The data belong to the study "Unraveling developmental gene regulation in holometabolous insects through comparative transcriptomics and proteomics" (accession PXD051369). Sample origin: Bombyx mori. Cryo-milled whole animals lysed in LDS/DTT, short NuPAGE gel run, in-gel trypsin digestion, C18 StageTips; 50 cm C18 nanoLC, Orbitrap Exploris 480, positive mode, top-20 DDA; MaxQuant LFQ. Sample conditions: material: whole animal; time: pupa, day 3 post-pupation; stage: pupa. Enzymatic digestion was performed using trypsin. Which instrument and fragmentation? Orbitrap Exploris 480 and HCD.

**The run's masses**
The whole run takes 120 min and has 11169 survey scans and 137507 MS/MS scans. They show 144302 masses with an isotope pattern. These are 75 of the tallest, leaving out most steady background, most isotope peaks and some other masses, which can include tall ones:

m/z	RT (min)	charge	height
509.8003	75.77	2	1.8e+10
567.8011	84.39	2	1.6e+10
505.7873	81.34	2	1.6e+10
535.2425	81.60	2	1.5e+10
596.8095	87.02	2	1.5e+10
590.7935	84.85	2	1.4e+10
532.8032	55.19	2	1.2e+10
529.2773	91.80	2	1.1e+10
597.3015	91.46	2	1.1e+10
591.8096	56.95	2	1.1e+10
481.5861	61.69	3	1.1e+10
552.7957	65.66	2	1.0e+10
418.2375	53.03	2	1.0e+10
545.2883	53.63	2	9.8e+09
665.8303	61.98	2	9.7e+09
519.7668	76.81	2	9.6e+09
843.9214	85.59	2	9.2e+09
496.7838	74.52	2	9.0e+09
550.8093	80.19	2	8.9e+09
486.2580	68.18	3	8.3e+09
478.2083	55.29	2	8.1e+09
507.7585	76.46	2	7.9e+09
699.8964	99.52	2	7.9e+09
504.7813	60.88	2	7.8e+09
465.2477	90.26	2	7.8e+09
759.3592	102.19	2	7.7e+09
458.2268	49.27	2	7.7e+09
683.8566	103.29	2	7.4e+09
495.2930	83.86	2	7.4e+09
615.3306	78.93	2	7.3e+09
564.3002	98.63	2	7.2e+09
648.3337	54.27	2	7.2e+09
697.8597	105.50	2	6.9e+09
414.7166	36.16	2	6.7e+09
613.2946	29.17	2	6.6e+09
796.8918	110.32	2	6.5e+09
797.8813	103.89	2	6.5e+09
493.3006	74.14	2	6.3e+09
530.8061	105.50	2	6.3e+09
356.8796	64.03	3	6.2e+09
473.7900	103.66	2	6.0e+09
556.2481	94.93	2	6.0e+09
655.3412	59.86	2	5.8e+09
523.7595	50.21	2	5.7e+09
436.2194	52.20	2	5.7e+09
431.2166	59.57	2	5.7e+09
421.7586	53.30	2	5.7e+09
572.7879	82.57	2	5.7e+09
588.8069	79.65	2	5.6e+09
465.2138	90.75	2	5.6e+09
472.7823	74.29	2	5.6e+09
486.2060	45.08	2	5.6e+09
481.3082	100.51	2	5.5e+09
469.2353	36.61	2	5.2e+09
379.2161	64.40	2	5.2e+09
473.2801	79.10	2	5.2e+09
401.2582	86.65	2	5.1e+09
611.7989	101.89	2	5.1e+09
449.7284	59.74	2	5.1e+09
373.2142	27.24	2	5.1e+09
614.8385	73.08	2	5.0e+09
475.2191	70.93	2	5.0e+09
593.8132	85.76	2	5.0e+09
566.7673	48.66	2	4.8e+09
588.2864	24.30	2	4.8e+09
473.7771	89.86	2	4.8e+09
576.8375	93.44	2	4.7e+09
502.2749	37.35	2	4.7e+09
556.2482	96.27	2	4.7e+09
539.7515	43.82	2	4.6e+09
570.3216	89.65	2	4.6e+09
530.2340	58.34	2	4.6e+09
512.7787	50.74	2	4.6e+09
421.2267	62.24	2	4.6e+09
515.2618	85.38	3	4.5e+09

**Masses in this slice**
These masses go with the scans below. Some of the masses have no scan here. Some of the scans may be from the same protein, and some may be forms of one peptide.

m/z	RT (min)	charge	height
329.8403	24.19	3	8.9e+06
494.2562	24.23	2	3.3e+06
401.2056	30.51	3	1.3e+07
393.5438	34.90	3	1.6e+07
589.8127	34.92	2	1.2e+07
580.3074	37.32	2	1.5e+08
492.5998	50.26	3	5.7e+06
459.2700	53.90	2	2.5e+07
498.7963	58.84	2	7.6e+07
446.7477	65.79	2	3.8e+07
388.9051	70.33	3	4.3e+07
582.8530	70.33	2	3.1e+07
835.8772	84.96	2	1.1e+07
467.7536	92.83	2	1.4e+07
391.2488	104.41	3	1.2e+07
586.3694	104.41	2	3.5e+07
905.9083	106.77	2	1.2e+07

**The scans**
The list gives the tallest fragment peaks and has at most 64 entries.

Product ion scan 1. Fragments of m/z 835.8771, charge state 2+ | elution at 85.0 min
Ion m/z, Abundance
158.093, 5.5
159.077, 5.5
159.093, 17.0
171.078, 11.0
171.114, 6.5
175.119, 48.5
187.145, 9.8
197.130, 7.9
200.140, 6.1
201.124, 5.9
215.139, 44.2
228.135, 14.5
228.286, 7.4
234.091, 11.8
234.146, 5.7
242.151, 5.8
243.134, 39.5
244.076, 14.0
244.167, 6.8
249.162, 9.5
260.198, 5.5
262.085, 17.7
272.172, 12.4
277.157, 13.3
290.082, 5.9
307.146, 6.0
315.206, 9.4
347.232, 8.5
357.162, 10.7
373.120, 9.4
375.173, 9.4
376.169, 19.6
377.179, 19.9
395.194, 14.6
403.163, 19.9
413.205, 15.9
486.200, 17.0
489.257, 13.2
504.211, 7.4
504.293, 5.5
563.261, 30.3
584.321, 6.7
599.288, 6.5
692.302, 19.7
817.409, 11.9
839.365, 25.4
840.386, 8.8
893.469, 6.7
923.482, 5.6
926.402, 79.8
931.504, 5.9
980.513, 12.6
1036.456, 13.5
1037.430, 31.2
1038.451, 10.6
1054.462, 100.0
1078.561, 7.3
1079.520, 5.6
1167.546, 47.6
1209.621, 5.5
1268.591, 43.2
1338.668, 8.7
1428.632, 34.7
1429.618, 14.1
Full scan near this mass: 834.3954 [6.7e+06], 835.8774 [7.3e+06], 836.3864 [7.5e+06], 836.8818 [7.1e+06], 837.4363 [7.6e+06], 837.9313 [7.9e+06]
ID: LEC[Carbamidomethyl]TIQSFEWSDR (99%)
Ion assignments: 1054.462: y_8 | 926.402: y_7 | 175.119: y_1 | 1167.546: y_9 | 215.139: a_2 | 1268.591: y_10 | 243.134: b_2 | 1428.632: y_11 | 1037.430: y_8-NH3 | 563.261: y_4 | 839.365: y_6 | 377.179: y_3 | 403.163: b_3 | 692.302: y_5 | 262.085: internal C[Carbamidomethyl]T | 486.200: b_4-H2O | 159.093: imm(W) | 244.076: internal C[Carbamidomethyl]T-H2O | 1036.456: y_8-H2O | 234.091: internal C[Carbamidomethyl]T-CO | 375.173: a_3 | 504.211: b_4 | 599.288: b_5-H2O | 290.082: internal EC[Carbamidomethyl] | 242.151: internal IQ | 158.093: y_1-NH3

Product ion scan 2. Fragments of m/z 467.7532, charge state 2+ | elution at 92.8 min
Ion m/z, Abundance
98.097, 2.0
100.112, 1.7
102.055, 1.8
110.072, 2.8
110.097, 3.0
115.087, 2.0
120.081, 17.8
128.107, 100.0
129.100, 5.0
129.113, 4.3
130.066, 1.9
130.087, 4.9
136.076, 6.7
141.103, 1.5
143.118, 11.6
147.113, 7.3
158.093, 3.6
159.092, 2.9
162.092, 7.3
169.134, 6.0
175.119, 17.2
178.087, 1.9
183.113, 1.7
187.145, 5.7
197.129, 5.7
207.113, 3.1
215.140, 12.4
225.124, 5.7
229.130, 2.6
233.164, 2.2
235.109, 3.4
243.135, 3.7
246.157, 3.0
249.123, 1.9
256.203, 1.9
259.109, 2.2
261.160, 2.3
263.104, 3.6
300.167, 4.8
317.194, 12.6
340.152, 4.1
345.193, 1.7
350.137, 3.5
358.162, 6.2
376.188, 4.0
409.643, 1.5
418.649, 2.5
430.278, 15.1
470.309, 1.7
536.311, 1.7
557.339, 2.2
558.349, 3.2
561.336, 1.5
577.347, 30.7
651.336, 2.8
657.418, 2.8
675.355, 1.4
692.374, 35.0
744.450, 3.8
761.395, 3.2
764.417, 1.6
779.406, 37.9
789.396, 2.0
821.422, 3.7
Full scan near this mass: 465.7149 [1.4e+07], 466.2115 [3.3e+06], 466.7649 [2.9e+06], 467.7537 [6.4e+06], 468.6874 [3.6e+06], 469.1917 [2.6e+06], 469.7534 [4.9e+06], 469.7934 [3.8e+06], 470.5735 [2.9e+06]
ID: [Acetyl]-LSDFLAAR (85%) / something unlisted (15%)
Ion assignments: 128.107: a_1 | 779.406: y_7 | 692.374: y_6 | 577.347: y_5 | 120.081: imm(F) | 175.119: y_1 | 430.278: y_4 | 317.194: y_3 | 215.140: a_2 | 358.162: b_3 | 225.124: b_2-H2O | 300.167: y_3-NH3 | 129.113: imm(R) | 340.152: b_3-H2O | 376.188: internal DFL | 243.135: b_2 | 158.093: y_1-NH3 | 263.104: internal DF | 350.137: internal SDF | 235.109: internal DF-CO | 761.395: y_7-H2O | 246.157: y_2 | 229.130: y_2-NH3 | 261.160: internal FL | 233.164: internal FL-CO | 675.355: y_6-NH3

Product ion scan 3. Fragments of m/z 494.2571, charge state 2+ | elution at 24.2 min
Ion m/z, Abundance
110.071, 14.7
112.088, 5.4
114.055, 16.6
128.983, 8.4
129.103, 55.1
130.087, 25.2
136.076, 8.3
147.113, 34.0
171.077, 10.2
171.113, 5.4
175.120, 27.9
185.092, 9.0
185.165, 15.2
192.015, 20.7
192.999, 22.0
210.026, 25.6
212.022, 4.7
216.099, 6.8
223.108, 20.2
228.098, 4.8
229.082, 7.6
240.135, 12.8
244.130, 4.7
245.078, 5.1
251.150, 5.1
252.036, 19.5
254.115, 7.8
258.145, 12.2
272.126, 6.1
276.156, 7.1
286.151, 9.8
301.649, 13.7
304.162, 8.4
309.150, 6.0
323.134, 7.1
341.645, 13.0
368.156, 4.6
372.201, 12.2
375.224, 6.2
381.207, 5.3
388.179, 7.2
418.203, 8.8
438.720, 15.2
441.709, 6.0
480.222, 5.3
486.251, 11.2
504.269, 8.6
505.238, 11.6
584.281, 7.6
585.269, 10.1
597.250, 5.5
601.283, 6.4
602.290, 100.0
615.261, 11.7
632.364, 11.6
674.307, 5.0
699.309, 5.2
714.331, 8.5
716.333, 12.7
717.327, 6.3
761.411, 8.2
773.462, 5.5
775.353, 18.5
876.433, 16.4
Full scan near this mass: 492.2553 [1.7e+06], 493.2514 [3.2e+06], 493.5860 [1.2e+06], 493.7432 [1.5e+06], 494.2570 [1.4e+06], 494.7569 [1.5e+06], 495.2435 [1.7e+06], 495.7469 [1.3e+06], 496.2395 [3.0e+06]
ID: LVTGHMSSR (90%)
Ion assignments: 175.120: y_1 | 775.353: y_7 | 185.165: a_2 | 110.071: imm(H) | 388.179: y_7^2 | 309.150: y_5^2 | 112.088: imm(R-NH3) | 480.222: y_4 | 674.307: y_6

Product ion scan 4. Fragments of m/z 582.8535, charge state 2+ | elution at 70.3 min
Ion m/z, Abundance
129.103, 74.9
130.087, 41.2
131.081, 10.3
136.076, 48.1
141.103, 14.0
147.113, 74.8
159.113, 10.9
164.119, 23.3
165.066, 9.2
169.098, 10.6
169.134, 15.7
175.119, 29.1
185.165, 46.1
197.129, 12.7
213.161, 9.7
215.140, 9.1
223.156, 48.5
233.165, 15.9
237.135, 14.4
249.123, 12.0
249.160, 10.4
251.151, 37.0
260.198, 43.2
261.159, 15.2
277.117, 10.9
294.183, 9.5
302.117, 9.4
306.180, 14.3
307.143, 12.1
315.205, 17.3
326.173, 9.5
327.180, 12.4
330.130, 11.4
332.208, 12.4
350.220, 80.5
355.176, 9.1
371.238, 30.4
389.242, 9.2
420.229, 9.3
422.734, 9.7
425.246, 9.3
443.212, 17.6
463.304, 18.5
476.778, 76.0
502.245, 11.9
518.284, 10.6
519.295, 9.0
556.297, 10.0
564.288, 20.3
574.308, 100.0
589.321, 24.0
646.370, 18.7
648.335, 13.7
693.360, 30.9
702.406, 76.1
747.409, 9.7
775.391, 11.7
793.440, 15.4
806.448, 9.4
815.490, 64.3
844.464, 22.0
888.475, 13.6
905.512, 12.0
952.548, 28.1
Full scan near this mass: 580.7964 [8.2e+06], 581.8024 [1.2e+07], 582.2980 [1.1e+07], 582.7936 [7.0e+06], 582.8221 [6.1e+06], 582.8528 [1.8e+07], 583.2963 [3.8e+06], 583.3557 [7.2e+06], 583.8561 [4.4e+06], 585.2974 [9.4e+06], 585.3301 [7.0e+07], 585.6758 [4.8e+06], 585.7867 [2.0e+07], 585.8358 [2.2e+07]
ID: LVHILAEELK (99%)
Ion assignments: 350.220: b_3 | 702.406: y_6 | 476.778: y_8^2 | 129.103: y_1-H2O | 147.113: y_1 | 815.490: y_7 | 223.156: internal HI-CO | 185.165: a_2 | 260.198: y_2 | 130.087: y_1-NH3 | 251.151: internal HI | 952.548: y_8 | 589.321: y_5 | 463.304: b_4 | 443.212: internal LAEE | 237.135: internal VH | 332.208: b_3-H2O | 905.512: b_8 | 330.130: internal AEE | 518.284: y_4 | 213.161: b_2 | 389.242: y_3
Apparently also in the isolation window: MSTPVEVLC[Carbamidomethyl]K (2+), giving 307.143: y_2 | 420.229: y_3 | 519.295: y_4 | 747.409: y_6 | 844.464: y_7

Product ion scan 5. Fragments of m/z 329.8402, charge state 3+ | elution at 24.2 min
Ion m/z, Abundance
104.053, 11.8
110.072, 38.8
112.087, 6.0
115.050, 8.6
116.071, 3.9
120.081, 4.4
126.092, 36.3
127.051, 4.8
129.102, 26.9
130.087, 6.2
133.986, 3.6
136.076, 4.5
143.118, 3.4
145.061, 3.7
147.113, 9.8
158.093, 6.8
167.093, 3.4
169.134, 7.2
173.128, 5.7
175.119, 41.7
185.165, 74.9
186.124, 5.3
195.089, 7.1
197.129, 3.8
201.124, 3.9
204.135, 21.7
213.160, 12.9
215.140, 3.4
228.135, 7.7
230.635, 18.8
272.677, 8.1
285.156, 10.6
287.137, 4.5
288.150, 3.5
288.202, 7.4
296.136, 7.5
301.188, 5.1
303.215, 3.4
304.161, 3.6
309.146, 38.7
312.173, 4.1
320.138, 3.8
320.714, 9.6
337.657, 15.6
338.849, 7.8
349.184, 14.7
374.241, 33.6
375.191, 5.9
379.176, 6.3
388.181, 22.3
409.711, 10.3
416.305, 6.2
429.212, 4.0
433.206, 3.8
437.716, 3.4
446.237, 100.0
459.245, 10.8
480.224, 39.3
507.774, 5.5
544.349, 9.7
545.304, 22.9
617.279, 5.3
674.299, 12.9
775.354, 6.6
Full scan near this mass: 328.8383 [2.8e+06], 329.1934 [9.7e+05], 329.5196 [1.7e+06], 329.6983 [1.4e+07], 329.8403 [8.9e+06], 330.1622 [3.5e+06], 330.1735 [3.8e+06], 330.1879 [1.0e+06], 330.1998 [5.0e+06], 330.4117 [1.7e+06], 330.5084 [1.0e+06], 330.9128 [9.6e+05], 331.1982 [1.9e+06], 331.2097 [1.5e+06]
Same neutral mass as scan 3, in a different charge state and at about the same time. Shared peaks include that scan's y_1, y_4, y_5^2, y_7 and y_7^2.
ID: LVTGHMSSR (99%)
Ion assignments: 185.165: a_2 | 175.119: y_1 | 480.224: y_4 | 110.072: imm(H) | 309.146: y_5^2 | 388.181: y_7^2 | 337.657: y_6^2 | 349.184: y_3 | 213.160: b_2 | 104.053: imm(M) | 296.136: internal TGH | 195.089: internal GH | 158.093: y_1-NH3 | 775.354: y_7 | 379.176: y_7-H2O^2 | 112.087: imm(R-NH3) | 173.128: internal VT-CO | 617.279: y_5 | 201.124: internal VT | 167.093: internal GH-CO | 437.716: y_8^2

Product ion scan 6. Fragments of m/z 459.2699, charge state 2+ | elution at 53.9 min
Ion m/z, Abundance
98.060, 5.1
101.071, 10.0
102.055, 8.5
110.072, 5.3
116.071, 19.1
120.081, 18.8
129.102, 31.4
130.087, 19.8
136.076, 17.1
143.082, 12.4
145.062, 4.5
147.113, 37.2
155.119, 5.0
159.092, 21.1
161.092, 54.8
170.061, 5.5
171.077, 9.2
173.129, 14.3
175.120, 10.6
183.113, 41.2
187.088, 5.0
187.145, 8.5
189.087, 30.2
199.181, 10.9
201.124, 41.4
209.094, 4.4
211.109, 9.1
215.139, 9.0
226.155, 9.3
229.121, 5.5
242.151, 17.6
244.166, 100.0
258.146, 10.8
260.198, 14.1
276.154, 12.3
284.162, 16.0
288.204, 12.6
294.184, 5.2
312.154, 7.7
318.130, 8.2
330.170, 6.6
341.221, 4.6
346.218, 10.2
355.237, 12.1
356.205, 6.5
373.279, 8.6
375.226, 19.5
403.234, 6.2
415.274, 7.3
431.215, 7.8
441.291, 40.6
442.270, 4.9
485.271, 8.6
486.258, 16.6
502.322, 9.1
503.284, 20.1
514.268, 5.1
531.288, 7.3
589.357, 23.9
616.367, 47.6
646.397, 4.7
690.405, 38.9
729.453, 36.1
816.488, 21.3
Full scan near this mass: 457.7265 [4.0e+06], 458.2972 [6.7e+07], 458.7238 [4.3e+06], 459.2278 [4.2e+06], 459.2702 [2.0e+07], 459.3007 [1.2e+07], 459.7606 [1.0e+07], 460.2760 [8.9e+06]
ID: TSLLQVEK (99%)
Ion assignments: 161.092: a_2 | 616.367: y_5 | 147.113: y_1 | 729.453: y_6 | 129.102: y_1-H2O | 189.087: b_2 | 816.488: y_7 | 503.284: y_4 | 130.087: y_1-NH3 | 375.226: y_3 | 486.258: y_4-NH3 | 284.162: b_3-H2O | 276.154: y_2 | 355.237: internal LLQ | 258.146: y_2-H2O | 101.071: imm(Q) | 171.077: b_2-H2O | 485.271: y_4-H2O | 102.055: imm(E) | 442.270: internal SLLQ | 341.221: internal LQV

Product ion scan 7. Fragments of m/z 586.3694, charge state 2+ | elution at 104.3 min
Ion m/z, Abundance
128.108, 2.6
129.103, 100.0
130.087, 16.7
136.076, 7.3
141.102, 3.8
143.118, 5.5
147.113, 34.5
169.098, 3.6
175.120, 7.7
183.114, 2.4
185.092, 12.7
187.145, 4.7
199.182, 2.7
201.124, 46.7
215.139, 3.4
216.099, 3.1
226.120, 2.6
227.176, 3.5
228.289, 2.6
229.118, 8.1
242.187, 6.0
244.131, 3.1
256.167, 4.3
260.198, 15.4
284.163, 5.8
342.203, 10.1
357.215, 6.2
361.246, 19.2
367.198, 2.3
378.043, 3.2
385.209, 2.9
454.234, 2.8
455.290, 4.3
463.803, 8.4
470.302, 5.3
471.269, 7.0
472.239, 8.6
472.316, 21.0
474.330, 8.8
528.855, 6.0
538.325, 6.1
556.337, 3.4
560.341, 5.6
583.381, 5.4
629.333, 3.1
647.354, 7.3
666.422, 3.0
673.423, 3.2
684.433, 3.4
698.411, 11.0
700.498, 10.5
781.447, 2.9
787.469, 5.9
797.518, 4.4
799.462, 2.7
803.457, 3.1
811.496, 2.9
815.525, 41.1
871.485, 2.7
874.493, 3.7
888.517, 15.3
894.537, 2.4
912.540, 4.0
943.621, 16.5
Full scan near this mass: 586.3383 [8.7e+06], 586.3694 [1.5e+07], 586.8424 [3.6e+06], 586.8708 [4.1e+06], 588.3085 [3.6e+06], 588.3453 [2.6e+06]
ID: DLKDILITLK (99%)
Ion assignments: 129.103: y_1-H2O | 201.124: a_2 | 815.525: y_7 | 147.113: y_1 | 472.316: y_8^2 | 361.246: y_3 | 130.087: y_1-NH3 | 943.621: y_8 | 260.198: y_2 | 698.411: b_6 | 700.498: y_6 | 342.203: internal DIL | 474.330: y_4 | 472.239: b_4 | 463.803: y_8-NH3^2 | 229.118: b_2 | 357.215: b_3 | 242.187: y_2-H2O | 528.855: y_9^2 | 284.163: b_5-H2O^2 | 470.302: internal LKDI | 187.145: internal IT-CO | 797.518: y_7-H2O | 455.290: internal DILI | 912.540: b_8 | 227.176: internal IL | 215.139: internal IT | 244.131: internal KD | 811.496: b_7 | 454.234: b_4-H2O | 199.182: internal IL-CO | 894.537: b_8-H2O

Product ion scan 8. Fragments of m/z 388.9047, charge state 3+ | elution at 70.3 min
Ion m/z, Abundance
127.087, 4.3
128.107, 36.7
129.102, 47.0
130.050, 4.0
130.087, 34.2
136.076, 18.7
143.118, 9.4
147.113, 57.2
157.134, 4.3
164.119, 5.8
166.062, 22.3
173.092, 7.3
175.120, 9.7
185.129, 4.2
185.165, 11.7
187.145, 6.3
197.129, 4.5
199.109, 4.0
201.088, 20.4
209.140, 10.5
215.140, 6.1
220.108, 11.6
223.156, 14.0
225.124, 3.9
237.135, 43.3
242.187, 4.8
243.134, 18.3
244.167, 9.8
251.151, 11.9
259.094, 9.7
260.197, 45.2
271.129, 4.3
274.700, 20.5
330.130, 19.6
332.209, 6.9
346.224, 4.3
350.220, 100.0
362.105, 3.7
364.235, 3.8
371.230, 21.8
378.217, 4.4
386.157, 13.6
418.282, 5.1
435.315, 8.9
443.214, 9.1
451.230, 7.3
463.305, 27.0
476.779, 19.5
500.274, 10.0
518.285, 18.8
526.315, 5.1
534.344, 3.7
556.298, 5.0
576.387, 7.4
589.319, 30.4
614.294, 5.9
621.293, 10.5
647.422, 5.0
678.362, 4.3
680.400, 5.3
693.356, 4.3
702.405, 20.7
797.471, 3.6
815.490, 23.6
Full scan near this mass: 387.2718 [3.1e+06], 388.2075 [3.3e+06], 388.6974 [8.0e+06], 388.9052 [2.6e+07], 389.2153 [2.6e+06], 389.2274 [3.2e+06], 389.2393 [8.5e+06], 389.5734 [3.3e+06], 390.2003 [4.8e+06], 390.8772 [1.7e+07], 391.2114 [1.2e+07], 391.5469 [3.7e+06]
The same neutral mass as scan 4, at another charge and at about the same time. Recurring here: scan 4's b_4, y_1, y_2, y_4, y_5, y_6, y_7 and y_8^2.
ID: LVHILAEELK (99%)
Ion assignments: 350.220: b_3 | 147.113: y_1 | 129.102: y_1-H2O | 260.197: y_2 | 237.135: internal VH | 130.087: y_1-NH3 | 589.319: y_5 | 463.305: b_4 | 815.490: y_7 | 371.230: y_3-H2O | 702.405: y_6 | 201.088: internal AE | 330.130: internal AEE | 476.779: y_8^2 | 518.285: y_4 | 243.134: internal EL | 223.156: internal HI-CO | 251.151: internal HI | 185.165: a_2 | 209.140: internal VH-CO | 500.274: y_4-H2O | 259.094: internal EE | 443.214: internal LAEE | 576.387: b_5 | 173.092: internal AE-CO | 332.209: b_3-H2O | 215.140: internal EL-CO | 526.315: y_9^2 | 647.422: b_6 | 242.187: y_2-H2O | 157.134: internal LA-CO | 185.129: internal LA | 225.124: internal EL-H2O | 364.235: internal HIL | 797.471: y_7-H2O

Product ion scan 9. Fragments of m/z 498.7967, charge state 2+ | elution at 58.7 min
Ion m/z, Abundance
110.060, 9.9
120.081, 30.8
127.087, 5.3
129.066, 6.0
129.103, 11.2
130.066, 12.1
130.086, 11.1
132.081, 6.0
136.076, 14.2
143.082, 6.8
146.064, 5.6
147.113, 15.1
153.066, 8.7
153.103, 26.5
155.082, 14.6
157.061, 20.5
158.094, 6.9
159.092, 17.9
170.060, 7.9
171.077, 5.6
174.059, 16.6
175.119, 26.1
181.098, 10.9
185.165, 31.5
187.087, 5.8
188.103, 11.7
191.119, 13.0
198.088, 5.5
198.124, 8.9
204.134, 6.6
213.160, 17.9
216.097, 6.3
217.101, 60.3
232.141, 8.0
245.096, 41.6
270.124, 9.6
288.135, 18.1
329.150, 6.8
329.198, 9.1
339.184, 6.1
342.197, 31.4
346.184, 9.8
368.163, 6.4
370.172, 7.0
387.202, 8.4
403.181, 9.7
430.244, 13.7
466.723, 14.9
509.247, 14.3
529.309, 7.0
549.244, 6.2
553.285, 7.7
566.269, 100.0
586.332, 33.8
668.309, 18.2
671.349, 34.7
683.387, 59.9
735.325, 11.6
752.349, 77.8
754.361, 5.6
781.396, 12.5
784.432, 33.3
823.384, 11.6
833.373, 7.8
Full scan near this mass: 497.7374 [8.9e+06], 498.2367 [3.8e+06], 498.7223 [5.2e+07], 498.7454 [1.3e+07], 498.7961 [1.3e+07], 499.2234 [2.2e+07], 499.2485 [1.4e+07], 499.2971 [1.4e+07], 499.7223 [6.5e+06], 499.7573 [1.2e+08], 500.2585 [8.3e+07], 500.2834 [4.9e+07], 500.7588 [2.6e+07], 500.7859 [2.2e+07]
ID: VLIGQVPDR (90%)
Ion assignments: 671.349: y_6 | 784.432: y_7 | 185.165: a_2 | 175.119: y_1 | 213.160: b_2 | 387.202: y_3 | 370.172: y_3-NH3 | 158.094: y_1-NH3
Apparently also in the isolation window: EWPGVTPGR (2+), giving 232.141: y_2 | 430.244: y_4 | 529.309: y_5 | 586.332: y_6 | 683.387: y_7

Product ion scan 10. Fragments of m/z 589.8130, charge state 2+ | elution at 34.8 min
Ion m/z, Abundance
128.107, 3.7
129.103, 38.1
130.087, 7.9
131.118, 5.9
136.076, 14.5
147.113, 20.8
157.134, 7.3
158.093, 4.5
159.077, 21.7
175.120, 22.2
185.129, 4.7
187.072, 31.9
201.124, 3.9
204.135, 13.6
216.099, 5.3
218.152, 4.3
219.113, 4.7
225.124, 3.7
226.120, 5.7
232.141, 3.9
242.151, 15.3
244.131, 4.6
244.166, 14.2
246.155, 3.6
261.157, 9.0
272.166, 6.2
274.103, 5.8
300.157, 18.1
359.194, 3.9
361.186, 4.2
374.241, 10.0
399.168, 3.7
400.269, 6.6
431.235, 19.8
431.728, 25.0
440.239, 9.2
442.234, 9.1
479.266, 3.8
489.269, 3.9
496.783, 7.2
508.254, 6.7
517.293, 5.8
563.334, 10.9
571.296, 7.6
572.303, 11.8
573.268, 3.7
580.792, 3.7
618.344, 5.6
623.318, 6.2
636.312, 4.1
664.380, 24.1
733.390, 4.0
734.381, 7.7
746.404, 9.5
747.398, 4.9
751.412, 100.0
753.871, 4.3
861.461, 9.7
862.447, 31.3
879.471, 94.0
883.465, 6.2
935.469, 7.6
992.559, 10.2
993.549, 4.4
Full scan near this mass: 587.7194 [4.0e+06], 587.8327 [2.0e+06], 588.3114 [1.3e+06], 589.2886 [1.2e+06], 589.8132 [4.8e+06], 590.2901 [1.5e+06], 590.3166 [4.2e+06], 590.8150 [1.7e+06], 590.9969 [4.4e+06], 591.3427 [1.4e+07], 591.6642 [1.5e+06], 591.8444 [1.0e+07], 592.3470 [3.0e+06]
ID: DAIQSTYRPK (99%)
Ion assignments: 751.412: y_6 | 879.471: y_7 | 129.103: y_1-H2O | 187.072: b_2 | 862.447: y_7-NH3 | 431.728: y_7-NH3^2 | 664.380: y_5 | 159.077: a_2 | 147.113: y_1 | 431.235: y_7-H2O^2 | 300.157: b_3 | 242.151: internal IQ | 136.076: imm(Y) | 244.166: y_2 | 563.334: y_4 | 992.559: y_8 | 861.461: y_7-H2O | 440.239: y_7^2 | 130.087: y_1-NH3 | 734.381: y_6-NH3 | 935.469: b_8 | 157.134: internal AI-CO | 496.783: y_8^2 | 508.254: internal STYR | 400.269: y_3 | 216.099: internal QS | 185.129: internal AI

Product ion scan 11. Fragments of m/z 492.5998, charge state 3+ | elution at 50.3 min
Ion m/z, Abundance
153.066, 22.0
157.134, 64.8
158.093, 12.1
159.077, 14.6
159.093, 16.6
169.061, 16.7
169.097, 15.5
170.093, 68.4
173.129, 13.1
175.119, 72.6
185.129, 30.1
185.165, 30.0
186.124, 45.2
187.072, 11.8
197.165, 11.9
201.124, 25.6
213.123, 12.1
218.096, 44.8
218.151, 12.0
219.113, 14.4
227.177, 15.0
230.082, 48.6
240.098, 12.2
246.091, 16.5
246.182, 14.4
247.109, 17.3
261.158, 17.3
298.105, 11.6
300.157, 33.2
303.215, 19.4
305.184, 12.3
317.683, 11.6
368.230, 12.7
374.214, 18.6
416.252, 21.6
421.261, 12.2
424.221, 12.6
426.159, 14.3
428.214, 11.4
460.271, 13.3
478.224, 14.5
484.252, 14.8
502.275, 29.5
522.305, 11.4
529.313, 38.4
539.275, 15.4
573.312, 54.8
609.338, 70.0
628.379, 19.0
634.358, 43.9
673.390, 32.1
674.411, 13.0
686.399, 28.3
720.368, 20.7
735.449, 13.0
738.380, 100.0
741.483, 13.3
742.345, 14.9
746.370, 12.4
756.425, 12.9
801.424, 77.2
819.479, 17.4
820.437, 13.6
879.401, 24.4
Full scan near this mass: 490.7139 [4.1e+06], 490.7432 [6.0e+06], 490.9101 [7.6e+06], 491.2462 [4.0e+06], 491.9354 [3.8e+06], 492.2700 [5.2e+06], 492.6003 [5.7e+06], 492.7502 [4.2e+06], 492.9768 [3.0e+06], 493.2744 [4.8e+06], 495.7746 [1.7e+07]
ID: EGEQLVGKPLYNK via the M+1 peak (70%) / something unlisted (30%)
Ion assignments: 634.358: y_5 | 673.390: y_12^2 | 819.479: y_7 | 261.158: y_2 | 169.061: b_2-H2O | 159.077: a_2 | 426.159: b_4-H2O | 424.221: y_3 | 187.072: b_2 | 298.105: b_3-H2O | 317.683: y_5^2

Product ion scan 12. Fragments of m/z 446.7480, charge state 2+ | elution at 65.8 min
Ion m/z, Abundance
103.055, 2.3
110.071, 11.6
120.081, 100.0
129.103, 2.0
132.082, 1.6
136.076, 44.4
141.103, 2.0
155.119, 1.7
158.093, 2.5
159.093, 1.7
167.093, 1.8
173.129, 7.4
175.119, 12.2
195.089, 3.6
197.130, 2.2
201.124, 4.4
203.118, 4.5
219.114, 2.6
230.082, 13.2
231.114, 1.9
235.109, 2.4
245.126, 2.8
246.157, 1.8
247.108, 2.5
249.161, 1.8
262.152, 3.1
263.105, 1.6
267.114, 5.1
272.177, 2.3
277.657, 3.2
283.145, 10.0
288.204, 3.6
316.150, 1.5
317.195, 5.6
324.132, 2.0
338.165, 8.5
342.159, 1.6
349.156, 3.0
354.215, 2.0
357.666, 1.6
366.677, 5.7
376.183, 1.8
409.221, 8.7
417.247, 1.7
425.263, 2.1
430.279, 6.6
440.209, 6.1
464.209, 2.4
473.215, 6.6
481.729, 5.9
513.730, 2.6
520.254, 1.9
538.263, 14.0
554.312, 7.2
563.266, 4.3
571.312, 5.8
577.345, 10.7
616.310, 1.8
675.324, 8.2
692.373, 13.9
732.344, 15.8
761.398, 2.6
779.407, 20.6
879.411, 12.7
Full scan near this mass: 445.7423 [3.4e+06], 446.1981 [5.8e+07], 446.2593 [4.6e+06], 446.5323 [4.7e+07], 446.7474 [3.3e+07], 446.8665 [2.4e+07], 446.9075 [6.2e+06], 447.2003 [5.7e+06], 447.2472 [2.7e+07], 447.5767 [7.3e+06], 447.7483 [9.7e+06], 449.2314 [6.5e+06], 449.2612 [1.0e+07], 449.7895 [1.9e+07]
Compared with scan 2, this peptide measures about 42.01 Da lighter. The peaks in common include scan 2's y_1, y_2, y_3, y_4, y_5, y_6 and y_7. Shifted by that mass: scan 2's b_2 to 201.124, b_3 to 316.150.
ID: LSDFLAAR (99%)
Ion assignments: 120.081: imm(F) | 779.407: y_7 | 692.373: y_6 | 175.119: y_1 | 577.345: y_5 | 173.129: a_2 | 430.279: y_4 | 317.195: y_3 | 201.124: b_2 | 761.398: y_7-H2O | 158.093: y_1-NH3 | 235.109: internal DF-CO | 246.157: y_2 | 263.105: internal DF | 316.150: b_3

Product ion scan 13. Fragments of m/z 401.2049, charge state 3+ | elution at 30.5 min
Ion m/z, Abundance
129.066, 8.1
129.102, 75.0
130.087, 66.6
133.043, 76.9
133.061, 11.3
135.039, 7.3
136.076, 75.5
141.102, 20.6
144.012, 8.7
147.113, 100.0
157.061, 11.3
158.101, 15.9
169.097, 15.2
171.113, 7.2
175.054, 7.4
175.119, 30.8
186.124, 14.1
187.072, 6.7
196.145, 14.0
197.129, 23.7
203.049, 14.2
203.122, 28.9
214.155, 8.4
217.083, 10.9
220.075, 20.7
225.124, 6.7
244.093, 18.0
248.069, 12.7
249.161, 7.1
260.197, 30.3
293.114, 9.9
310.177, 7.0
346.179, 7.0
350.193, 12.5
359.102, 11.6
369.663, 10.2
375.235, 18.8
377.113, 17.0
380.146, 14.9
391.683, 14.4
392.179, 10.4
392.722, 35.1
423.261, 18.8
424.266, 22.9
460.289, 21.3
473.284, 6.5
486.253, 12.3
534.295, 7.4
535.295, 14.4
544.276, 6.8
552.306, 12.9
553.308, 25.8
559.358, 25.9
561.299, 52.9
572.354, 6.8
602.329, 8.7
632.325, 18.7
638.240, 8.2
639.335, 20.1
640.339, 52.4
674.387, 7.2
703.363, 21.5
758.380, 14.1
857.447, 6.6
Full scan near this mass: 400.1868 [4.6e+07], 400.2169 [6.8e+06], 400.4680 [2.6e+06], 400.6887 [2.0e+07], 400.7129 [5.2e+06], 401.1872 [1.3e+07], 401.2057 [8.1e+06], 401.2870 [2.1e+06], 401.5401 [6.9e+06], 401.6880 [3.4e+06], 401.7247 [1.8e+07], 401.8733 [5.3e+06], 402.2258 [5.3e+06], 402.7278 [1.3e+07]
ID: MVNVDRPQDK (85%) / something unlisted (15%)
Ion assignments: 147.113: y_1 | 129.102: y_1-H2O | 130.087: y_1-NH3 | 203.122: a_2 | 758.380: y_6 | 486.253: y_8^2 | 857.447: y_7

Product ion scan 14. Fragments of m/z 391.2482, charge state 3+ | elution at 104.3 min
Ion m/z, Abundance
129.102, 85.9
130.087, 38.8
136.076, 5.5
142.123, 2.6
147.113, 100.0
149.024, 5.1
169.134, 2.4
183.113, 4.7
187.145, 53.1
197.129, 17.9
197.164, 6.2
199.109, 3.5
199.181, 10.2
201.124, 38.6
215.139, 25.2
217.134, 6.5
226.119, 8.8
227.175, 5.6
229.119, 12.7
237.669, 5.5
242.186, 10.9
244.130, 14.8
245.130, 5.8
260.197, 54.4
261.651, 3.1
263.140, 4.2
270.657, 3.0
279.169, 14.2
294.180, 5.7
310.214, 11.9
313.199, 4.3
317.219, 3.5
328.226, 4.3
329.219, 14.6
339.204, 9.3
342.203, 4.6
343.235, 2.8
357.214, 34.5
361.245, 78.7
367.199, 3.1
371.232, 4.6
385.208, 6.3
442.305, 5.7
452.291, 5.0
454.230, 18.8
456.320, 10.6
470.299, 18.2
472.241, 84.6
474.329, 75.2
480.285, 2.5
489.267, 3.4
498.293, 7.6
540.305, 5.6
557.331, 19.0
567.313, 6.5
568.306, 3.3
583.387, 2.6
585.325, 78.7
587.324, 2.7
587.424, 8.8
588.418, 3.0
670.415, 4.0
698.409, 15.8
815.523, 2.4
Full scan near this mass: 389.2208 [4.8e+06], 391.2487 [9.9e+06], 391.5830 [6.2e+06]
Same neutral mass as scan 7, in a different charge state and at about the same time. Shared peaks include that scan's b_3, b_4, b_6, y_1, y_2, y_3, y_4 and y_7.
ID: DLKDILITLK (99%)
Ion assignments: 147.113: y_1 | 129.102: y_1-H2O | 472.241: b_4 | 361.245: y_3 | 585.325: b_5 | 474.329: y_4 | 260.197: y_2 | 187.145: internal IT-CO | 130.087: y_1-NH3 | 201.124: a_2 | 357.214: b_3 | 215.139: internal IT | 557.331: a_5 | 454.230: b_4-H2O | 470.299: internal LKDI | 197.129: internal IT-H2O | 698.409: b_6 | 244.130: internal KD | 329.219: a_3 | 229.119: b_2 | 310.214: internal LIT-H2O | 242.186: y_2-H2O | 456.320: y_4-H2O | 199.181: internal IL-CO | 339.204: b_3-H2O | 567.313: b_5-H2O | 227.175: internal IL | 237.669: y_4^2 | 342.203: internal DIL | 328.226: internal LIT | 670.415: a_6 | 343.235: y_3-H2O | 815.523: y_7

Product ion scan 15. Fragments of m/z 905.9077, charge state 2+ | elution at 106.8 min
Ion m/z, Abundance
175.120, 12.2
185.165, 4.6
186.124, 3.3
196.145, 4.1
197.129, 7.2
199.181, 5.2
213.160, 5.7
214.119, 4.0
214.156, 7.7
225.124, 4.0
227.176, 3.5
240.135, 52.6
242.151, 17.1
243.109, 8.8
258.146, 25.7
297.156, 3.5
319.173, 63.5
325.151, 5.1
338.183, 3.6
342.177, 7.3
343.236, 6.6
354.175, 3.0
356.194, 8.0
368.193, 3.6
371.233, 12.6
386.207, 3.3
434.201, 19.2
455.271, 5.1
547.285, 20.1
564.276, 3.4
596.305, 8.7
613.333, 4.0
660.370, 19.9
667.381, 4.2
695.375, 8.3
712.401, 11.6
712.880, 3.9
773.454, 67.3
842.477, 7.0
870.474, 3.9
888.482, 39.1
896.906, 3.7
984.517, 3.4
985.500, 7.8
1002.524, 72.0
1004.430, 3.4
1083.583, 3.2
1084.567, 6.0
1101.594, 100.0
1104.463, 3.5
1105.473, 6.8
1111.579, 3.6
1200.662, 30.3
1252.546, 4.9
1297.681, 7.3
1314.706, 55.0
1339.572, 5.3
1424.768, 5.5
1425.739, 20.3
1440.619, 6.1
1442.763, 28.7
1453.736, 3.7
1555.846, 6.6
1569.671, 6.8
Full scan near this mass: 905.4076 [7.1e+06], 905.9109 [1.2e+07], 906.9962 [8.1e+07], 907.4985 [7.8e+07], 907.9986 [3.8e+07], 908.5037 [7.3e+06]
ID: unassigned

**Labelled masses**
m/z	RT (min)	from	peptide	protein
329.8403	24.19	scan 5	LVTGHMSSR	Protein FAM98A (A0A8R2R9G0)
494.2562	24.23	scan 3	LVTGHMSSR	Protein FAM98A (A0A8R2R9G0)
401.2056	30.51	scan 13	MVNVDRPQDK	Protein FAM98A (A0A8R2R9G0)
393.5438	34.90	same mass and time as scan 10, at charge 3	DAIQSTYRPK	Protein FAM98A (A0A8R2R9G0)
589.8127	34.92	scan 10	DAIQSTYRPK	Protein FAM98A (A0A8R2R9G0)
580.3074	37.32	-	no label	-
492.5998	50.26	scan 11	EGEQLVGKPLYNK via the M+1 peak (uncertain)	Protein FAM98A (A0A8R2R9G0), if the peptide is right
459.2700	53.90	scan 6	TSLLQVEK	Protein FAM98A (A0A8R2R9G0)
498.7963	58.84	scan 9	VLIGQVPDR	Protein FAM98A (A0A8R2R9G0)
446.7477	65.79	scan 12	LSDFLAAR	Protein FAM98A (A0A8R2R9G0)
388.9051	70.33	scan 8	LVHILAEELK	Protein FAM98A (A0A8R2R9G0)
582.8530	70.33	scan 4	LVHILAEELK	Protein FAM98A (A0A8R2R9G0)
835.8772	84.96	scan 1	LEC[Carbamidomethyl]TIQSFEWSDR	Protein FAM98A (A0A8R2R9G0)
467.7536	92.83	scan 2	[Acetyl]-LSDFLAAR	Protein FAM98A (A0A8R2R9G0)
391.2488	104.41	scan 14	DLKDILITLK	Protein FAM98A (A0A8R2R9G0)
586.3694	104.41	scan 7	DLKDILITLK	Protein FAM98A (A0A8R2R9G0)
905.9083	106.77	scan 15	no label	-

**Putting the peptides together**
- Scans 1, 2, 3, 4, 5, 6, 7, 8, 9, 10, 12, 13 and 14: 9 peptides of Protein FAM98A (A0A8R2R9G0). These scans cover residues 40-49, 88-96, 119-128, 144-153, 225-237, 243-252, 264-279 and 296-304 of its 521 residues. Scan 11 may belong here too.